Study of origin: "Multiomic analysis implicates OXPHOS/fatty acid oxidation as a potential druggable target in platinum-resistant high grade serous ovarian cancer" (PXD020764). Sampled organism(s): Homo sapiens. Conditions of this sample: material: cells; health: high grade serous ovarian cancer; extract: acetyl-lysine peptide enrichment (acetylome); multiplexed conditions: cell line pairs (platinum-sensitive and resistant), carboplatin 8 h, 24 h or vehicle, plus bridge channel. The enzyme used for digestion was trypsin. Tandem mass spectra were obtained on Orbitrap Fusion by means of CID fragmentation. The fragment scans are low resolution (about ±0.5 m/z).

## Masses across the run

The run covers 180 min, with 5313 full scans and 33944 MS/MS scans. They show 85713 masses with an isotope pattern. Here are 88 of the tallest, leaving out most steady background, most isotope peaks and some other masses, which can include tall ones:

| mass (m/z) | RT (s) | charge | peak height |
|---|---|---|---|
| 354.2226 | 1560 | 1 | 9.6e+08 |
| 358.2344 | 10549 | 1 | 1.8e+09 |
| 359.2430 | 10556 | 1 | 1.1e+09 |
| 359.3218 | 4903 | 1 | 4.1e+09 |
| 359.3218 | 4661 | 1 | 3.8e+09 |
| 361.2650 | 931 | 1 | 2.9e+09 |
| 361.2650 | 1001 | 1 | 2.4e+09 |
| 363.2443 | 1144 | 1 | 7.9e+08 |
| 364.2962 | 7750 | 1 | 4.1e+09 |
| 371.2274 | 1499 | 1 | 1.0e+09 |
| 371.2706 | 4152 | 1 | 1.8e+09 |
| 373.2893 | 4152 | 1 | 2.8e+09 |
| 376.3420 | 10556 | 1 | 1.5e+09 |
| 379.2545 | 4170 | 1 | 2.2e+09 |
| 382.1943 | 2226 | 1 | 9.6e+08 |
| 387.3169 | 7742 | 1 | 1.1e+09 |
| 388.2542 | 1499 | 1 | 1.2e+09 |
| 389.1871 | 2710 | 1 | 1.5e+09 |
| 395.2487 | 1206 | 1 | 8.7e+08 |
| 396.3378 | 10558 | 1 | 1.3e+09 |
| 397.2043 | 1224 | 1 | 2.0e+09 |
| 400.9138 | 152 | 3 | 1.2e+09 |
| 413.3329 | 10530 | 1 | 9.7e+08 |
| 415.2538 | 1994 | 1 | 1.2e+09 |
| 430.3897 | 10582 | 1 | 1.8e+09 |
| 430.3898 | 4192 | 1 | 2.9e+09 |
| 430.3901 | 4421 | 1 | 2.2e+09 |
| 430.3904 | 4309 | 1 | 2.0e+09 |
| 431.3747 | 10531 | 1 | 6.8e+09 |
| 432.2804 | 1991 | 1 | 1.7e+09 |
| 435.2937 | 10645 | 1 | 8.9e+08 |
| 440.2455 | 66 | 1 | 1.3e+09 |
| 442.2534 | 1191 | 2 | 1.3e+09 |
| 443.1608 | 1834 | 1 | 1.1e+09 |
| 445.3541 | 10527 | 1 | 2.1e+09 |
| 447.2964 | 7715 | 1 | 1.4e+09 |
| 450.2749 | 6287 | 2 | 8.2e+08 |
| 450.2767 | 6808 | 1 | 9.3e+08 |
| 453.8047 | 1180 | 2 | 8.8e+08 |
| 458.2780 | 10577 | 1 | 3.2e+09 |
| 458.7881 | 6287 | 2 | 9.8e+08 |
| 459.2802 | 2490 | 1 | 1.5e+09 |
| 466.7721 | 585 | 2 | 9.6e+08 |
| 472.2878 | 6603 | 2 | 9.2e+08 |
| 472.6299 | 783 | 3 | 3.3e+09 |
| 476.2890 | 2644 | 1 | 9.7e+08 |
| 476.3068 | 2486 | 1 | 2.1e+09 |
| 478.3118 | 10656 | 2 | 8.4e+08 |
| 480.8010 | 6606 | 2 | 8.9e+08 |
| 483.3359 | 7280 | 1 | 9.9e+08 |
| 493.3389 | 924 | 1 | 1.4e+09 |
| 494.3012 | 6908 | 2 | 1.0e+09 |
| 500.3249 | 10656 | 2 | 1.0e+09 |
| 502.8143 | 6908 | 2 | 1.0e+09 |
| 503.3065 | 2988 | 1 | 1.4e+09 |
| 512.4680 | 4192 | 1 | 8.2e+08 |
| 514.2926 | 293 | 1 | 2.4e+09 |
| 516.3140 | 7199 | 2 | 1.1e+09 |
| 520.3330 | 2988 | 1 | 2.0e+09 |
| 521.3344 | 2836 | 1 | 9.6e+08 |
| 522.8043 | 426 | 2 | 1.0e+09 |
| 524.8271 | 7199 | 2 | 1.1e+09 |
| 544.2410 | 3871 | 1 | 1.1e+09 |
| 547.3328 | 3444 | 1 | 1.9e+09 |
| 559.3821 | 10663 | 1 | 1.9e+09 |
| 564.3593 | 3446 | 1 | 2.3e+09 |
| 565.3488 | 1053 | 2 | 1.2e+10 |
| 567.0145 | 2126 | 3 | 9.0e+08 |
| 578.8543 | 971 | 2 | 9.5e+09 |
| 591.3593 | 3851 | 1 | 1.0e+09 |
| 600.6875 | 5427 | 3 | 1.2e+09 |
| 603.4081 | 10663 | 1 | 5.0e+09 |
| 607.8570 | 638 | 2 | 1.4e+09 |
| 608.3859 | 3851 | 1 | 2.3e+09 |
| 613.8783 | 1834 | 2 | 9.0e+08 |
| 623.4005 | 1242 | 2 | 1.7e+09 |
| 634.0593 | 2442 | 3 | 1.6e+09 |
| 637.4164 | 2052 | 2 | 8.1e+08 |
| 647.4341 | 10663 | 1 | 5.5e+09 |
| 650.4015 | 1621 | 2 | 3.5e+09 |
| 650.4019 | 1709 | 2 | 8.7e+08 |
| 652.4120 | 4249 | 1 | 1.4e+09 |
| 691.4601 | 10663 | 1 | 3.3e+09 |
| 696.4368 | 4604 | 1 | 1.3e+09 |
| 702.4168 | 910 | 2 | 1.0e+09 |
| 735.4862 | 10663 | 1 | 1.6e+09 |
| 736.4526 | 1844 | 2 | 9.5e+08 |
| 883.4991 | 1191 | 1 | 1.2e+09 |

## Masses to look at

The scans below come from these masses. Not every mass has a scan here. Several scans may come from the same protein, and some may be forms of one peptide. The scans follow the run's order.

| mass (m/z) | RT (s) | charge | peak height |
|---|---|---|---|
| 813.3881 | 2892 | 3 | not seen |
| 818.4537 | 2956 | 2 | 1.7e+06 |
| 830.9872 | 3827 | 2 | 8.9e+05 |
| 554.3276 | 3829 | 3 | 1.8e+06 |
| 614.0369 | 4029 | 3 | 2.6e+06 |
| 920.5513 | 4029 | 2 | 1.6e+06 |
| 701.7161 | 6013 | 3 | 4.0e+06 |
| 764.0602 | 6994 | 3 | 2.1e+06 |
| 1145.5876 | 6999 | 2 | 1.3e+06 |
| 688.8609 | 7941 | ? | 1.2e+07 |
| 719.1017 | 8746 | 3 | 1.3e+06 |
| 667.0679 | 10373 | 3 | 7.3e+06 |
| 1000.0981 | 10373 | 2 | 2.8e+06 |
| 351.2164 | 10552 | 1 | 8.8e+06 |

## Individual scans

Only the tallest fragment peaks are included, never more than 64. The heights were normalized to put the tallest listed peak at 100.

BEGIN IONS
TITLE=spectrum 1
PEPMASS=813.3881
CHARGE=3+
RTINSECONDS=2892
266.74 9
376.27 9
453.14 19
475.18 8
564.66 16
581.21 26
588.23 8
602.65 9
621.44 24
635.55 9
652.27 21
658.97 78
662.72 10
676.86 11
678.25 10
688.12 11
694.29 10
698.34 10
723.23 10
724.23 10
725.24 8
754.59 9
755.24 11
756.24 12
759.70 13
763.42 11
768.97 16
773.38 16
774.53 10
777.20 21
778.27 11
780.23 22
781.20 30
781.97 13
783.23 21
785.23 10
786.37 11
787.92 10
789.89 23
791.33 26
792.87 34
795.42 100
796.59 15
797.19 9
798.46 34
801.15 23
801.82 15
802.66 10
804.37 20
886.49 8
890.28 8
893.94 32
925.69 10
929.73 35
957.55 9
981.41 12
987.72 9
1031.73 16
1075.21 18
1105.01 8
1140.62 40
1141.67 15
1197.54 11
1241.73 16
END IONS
Peak identities:
453.14: y3
581.21: y4
652.27: y5
723.23: y6
981.41: y8
1197.54: y10
777.20: y15^2+
886.49: b5
957.55: b6
1241.73: b10
621.44: b10^2+
893.94: b15^2+
929.73: b16^2+
1075.21: b18^2+
Top candidate: [+229.1629]-VEK[+42.0106]EEAGGGISEEEAAQYDR
Assignment confidence: firm
From: SUMO-activating enzyme subunit 1 (SAE1, Q9UBE0)

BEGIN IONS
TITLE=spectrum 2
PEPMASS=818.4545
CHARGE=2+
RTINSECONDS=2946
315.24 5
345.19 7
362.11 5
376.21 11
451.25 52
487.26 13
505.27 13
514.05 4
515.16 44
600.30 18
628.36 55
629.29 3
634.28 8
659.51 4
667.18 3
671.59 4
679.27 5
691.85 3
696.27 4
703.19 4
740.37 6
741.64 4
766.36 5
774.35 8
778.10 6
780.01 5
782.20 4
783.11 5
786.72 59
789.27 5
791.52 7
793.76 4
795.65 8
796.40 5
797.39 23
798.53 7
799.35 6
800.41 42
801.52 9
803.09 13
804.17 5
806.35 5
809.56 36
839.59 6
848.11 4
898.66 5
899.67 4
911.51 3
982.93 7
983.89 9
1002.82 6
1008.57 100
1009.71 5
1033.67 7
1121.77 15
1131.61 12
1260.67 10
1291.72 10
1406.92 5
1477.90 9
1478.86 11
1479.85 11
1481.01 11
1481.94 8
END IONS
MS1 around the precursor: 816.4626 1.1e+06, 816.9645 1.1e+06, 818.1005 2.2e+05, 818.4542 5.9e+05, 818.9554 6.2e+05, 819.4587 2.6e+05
Peak identities:
376.21: y1
505.27: y2
634.28: y3
797.39: y4
911.51: y5
1008.57: y6
1121.77: y7
1291.72: y8
345.19: b1
515.16: b2
628.36: b3
839.59: b5
1131.61: b7
1260.67: b8
600.30: a3
487.26: a2 or y2-18
809.56: p-18^2+
629.29: b3 13C
798.53: y4 13C
1009.71: y6 13C
Top candidate: [+229.1629]-DK[+42.0106]LPNYEEK[+229.1629]
Assignment confidence: firm
From: Acireductone dioxygenase (ADI1, Q9BV57)

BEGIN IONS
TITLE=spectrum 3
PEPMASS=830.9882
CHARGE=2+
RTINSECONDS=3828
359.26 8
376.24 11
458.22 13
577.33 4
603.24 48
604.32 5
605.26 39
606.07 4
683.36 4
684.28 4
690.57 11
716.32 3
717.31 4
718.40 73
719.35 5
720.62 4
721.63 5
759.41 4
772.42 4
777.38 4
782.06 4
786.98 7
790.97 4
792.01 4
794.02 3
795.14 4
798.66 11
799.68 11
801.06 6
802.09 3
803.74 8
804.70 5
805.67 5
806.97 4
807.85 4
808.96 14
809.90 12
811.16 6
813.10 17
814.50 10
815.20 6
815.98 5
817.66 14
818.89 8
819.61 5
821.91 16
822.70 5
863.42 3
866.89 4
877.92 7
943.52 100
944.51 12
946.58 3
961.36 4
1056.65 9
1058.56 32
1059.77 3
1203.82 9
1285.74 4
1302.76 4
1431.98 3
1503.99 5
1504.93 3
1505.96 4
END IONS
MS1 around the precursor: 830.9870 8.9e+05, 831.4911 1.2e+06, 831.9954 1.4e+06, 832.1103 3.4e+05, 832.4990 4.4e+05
Peak identities:
376.24: y1
603.24: y3
943.52: y6
1056.65: y7
1203.82: y8
1302.76: y9
458.22: b2
605.26: b3
1058.56: b7
577.33: a3
718.40: y4 or b4
821.91: p-18^2+
604.32: y3 13C
606.07: b3 13C
944.51: y6 13C
Top candidate: [+229.1629]-EVFIPQDGK[+42.0106]K[+229.1629]
Assignment confidence: firm
From: Cysteine--tRNA ligase, cytoplasmic (CARS1, P49589)

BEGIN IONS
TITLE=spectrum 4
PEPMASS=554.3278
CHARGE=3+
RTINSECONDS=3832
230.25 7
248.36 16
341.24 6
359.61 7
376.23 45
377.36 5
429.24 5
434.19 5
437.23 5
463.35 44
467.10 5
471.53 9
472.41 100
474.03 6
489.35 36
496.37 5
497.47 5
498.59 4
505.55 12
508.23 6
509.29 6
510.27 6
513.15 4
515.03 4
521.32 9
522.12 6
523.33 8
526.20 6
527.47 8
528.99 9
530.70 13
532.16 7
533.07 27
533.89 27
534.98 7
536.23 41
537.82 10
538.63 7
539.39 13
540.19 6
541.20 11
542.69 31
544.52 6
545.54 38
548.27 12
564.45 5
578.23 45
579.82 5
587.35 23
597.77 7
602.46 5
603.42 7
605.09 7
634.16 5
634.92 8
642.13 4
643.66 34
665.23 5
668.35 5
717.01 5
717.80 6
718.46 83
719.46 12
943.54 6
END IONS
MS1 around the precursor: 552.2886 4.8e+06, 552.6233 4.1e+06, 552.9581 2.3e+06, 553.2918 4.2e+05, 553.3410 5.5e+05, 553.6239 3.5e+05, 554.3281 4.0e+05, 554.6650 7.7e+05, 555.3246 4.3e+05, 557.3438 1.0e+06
Peak identities:
376.23: y1
603.42: y3
528.99: y7^2+
602.46: y8^2+
643.66: b9^2+
587.35: b3-18
463.35: b6-18^2+ or y6-18^2+
472.41: y6^2+ or b6^2+
718.46: y4 or b4
377.36: y1 13C
Top candidate: [+229.1629]-EVFIPQDGK[+42.0106]K[+229.1629]
Assignment confidence: firm
From: Cysteine--tRNA ligase, cytoplasmic (CARS1, P49589)

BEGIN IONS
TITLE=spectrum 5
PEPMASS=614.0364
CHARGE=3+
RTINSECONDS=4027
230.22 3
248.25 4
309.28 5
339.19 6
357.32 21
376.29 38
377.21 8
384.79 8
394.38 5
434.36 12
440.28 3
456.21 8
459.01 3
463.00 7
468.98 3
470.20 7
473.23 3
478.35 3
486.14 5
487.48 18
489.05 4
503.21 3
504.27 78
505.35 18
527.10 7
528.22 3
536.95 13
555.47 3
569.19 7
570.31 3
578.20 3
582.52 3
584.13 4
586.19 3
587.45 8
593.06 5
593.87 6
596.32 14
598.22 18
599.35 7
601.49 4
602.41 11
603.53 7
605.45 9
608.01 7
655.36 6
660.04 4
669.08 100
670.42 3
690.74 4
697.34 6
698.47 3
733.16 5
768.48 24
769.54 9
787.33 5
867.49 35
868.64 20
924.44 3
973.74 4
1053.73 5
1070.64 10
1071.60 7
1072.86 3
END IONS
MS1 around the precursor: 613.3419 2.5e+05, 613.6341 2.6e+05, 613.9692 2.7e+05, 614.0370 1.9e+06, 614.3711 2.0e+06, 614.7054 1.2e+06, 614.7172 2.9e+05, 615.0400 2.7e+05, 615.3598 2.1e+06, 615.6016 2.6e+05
Peak identities:
376.29: y1
504.27: y2
487.48: y6^2+
536.95: y7^2+
473.23: b2
768.48: b5
867.49: b6
434.36: b6^2+
924.44: b7
669.08: b10^2+
456.21: b2-17
377.21: y1 13C
505.35: y2 13C
868.64: b6 13C
Top candidate: [+229.1629]-ENPVVVGEK[+42.0106]IQK[+229.1629]
Assignment confidence: firm
From: AN1-type zinc finger protein 6 (ZFAND6, Q6FIF0)

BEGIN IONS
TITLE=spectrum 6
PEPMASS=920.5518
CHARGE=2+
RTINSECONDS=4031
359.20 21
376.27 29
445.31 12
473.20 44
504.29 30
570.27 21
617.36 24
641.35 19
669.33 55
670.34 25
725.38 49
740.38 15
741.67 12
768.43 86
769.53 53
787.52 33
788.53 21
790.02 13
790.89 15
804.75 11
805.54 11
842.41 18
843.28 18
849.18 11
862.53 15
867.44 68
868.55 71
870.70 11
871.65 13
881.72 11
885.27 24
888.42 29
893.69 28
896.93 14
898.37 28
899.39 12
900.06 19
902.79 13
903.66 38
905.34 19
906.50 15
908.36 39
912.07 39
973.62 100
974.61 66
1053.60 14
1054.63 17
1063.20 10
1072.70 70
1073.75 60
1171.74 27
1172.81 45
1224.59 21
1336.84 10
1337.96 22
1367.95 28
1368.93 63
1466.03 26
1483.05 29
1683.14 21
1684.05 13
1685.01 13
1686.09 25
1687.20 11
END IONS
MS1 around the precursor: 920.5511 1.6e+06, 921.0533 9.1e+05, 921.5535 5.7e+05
Same neutral mass as scan 5, in a different charge state and at about the same time. Recurring here: that scan's b2, b5, b6, y1 and y2.
Peak identities:
376.27: y1
504.29: y2
617.36: y3
787.52: y4
973.62: y6
1072.70: y7
1171.74: y8
1367.95: y10
741.67: y11^2+
359.20: b1
473.20: b2
570.27: b3
669.33: b4
768.43: b5
867.44: b6
1053.60: b8
1336.84: b10
1054.63: y7-18
445.31: a2
641.35: a4
740.38: a5
670.34: b4 13C
769.53: b5 13C
788.53: y4 13C
974.61: y6 13C
1073.75: y7 13C
Top candidate: [+229.1629]-ENPVVVGEK[+42.0106]IQK[+229.1629]
Assignment confidence: firm
From: AN1-type zinc finger protein 6 (ZFAND6, Q6FIF0)

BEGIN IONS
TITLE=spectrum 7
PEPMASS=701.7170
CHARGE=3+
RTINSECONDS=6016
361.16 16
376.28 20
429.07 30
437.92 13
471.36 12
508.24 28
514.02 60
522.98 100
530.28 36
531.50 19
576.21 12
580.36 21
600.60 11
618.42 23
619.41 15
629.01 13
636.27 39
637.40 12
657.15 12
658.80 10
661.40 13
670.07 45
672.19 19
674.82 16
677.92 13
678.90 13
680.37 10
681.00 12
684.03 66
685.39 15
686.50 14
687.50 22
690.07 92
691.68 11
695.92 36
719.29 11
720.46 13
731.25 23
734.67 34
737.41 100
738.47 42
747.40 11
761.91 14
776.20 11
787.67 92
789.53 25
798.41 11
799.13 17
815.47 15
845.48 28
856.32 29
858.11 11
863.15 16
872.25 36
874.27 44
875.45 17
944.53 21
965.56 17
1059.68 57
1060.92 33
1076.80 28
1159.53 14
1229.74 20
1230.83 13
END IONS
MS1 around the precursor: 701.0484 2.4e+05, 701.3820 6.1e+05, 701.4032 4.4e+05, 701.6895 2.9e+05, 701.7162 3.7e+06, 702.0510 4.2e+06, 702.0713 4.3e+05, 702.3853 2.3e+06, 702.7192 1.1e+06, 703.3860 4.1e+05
Peak identities:
361.16: y2
508.24: y3
636.27: y4
737.41: y5
874.27: y6
437.92: y6^2+
522.98: y7^2+
1159.53: y8
580.36: y8^2+
658.80: y10^2+
471.36: b2
618.42: b3
731.25: b4
845.48: b6
944.53: b7
1059.68: b8
530.28: b8^2+
1229.74: b9
684.03: b10^2+
734.67: b11^2+
798.41: b12^2+
872.25: b13^2+
719.29: y5-18
856.32: y6-18
789.53: b12-18^2+
863.15: b13-18^2+
695.92: p-18^3+
637.40: y4 13C
738.47: y5 13C
875.45: y6 13C
1230.83: b9 13C
Top candidate: [+229.1629]-QIFLGGVDK[+42.0106]HTQFWR
Assignment confidence: firm
From: ADP/ATP translocase 3 (SLC25A6, P12236)

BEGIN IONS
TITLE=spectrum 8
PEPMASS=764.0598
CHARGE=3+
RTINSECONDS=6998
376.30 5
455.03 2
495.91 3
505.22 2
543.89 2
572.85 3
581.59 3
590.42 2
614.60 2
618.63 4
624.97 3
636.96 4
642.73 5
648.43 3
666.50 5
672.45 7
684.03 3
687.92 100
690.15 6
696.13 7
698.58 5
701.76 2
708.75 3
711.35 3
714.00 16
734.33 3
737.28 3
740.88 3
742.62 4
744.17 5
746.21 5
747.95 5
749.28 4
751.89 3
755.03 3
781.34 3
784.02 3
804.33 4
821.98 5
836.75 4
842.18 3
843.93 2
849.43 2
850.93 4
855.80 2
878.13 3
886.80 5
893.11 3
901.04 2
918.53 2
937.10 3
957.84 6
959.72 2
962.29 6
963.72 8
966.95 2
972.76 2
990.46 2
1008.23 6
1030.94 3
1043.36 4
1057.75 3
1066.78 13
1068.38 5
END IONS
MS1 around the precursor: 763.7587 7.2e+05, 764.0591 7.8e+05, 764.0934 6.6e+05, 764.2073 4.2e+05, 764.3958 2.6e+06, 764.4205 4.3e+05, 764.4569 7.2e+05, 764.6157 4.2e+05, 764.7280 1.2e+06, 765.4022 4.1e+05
Peak identities:
590.42: y7
990.46: b6
Top candidate: [+229.1629]-SGK[+42.0106]FLWNGSGPQGLATAAADA
Assignment confidence: good
From: ETS translocation variant 3 (ETV3, P41162)

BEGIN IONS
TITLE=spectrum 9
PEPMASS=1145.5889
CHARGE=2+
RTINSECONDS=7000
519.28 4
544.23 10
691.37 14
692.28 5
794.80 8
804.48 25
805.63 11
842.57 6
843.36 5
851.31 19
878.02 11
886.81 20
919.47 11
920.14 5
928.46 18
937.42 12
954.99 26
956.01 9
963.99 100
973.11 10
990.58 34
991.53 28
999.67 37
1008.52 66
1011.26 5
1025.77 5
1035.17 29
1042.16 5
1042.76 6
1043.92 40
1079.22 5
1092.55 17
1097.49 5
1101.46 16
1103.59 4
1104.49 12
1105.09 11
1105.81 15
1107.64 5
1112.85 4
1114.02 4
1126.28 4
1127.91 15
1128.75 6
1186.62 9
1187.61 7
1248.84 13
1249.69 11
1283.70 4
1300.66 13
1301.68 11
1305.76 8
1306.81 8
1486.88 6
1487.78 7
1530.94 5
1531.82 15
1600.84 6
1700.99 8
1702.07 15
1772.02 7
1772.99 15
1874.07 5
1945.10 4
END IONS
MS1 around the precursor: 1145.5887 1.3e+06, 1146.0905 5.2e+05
Peak identities:
519.28: y6
1186.62: y14
1300.66: y15
544.23: b3
691.37: b4
804.48: b5
990.58: b6
1104.49: b7
1248.84: b9
1305.76: b10
1530.94: b12
1700.99: b14
1772.02: b15
1008.52: b18^2+
1043.92: b19^2+
1283.70: y15-17
692.28: b4 13C
805.63: b5 13C
1187.61: y14 13C
1249.69: b9 13C
1301.68: y15 13C
Top candidate: [+229.1629]-SGK[+42.0106]FLWNGSGPQGLATAAADA
Assignment confidence: firm
From: ETS translocation variant 3 (ETV3, P41162)

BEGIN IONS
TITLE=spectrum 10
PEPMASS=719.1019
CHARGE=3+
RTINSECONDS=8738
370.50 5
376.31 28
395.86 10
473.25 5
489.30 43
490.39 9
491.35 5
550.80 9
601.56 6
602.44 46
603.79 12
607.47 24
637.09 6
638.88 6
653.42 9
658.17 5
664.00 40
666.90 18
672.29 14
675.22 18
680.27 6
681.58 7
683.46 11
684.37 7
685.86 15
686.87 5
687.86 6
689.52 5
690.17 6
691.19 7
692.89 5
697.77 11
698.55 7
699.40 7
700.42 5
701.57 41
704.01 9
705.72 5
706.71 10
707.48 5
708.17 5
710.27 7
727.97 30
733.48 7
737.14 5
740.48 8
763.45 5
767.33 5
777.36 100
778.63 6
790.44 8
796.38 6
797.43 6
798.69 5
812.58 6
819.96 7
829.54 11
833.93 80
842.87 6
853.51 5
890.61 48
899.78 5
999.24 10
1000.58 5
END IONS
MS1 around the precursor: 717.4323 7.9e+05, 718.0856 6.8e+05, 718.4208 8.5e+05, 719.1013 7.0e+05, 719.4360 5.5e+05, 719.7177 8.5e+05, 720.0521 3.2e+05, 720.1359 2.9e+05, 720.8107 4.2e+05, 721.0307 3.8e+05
Peak identities:
376.31: y1
489.30: y2
602.44: y3
701.57: y4
829.54: y5
790.44: b5
395.86: b5^2+
550.80: b7^2+
607.47: b8^2+
664.00: b9^2+
727.97: b10^2+
777.36: b11^2+
833.93: b12^2+
890.61: b13^2+
812.58: y5-17
683.46: y9^2+ or y4-18
490.39: y2 13C
Top candidate: [+229.1629]-RTTSDYFLLQVLLK[+229.1629]
Assignment confidence: firm
From: SUMO-activating enzyme subunit 1 (SAE1, Q9UBE0)

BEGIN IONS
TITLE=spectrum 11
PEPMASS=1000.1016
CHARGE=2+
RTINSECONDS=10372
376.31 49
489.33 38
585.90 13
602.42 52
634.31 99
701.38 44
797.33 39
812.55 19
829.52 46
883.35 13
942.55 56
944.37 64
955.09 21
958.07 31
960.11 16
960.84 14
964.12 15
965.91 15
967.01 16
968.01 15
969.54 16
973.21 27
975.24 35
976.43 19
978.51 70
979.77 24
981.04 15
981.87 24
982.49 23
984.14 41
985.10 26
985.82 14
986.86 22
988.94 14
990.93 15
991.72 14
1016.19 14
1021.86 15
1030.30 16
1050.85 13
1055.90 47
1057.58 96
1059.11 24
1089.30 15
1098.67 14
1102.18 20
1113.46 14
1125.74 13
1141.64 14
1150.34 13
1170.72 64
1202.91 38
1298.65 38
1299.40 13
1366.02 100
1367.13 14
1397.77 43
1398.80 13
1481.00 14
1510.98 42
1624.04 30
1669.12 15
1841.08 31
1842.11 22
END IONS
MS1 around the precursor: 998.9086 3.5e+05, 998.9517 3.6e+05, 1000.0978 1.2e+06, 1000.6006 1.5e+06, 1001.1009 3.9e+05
Relative to scan 10, the neutral mass is about 156.10 Da lighter. Recurring here: that scan's y1, y2, y3, y4 and y5. Shifted by that mass: that scan's b5 to 634.31 (b4 here).
Peak identities:
376.31: y1
489.33: y2
602.42: y3
701.38: y4
829.52: y5
942.55: y6
1055.90: y7
1202.91: y8
1366.02: y9
1481.00: y10
1669.12: y12
634.31: b4
797.33: b5
944.37: b6
1057.58: b7
1170.72: b8
1298.65: b9
1397.77: b10
1510.98: b11
1624.04: b12
812.55: y5-17
990.93: p-18^2+
1367.13: y9 13C
1398.80: b10 13C
Top candidate: [+229.1629]-TTSDYFLLQVLLK[+229.1629]
Assignment confidence: firm
From: SUMO-activating enzyme subunit 1 (SAE1, Q9UBE0)

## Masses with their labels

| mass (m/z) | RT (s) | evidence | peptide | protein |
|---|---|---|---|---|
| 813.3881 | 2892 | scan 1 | [+229.1629]-VEK[+42.0106]EEAGGGISEEEAAQYDR | SAE1 |
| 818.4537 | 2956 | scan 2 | [+229.1629]-DK[+42.0106]LPNYEEK[+229.1629] | ADI1 |
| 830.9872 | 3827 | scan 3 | [+229.1629]-EVFIPQDGK[+42.0106]K[+229.1629] | CARS1 |
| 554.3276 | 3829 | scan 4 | [+229.1629]-EVFIPQDGK[+42.0106]K[+229.1629] | CARS1 |
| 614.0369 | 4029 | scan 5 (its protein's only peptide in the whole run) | [+229.1629]-ENPVVVGEK[+42.0106]IQK[+229.1629] | ZFAND6 (rests on one peptide) |
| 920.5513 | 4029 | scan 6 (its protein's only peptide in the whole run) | [+229.1629]-ENPVVVGEK[+42.0106]IQK[+229.1629] | ZFAND6 (rests on one peptide) |
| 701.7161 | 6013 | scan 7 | [+229.1629]-QIFLGGVDK[+42.0106]HTQFWR | SLC25A6 |
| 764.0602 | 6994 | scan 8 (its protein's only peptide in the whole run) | [+229.1629]-SGK[+42.0106]FLWNGSGPQGLATAAADA | ETV3 (rests on one peptide) |
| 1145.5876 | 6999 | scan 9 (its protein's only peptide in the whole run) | [+229.1629]-SGK[+42.0106]FLWNGSGPQGLATAAADA | ETV3 (rests on one peptide) |
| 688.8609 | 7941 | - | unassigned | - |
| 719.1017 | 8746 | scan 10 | [+229.1629]-RTTSDYFLLQVLLK[+229.1629] | SAE1 |
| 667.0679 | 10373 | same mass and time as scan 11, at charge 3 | [+229.1629]-TTSDYFLLQVLLK[+229.1629] | SAE1 |
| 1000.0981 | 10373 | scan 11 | [+229.1629]-TTSDYFLLQVLLK[+229.1629] | SAE1 |
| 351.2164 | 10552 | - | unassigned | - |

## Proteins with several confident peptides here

- Scans 1, 10 and 11: 3 peptides of SUMO-activating enzyme subunit 1 (SAE1, Q9UBE0). These scans cover residues 2-21 and 235-248 of its 346 residues.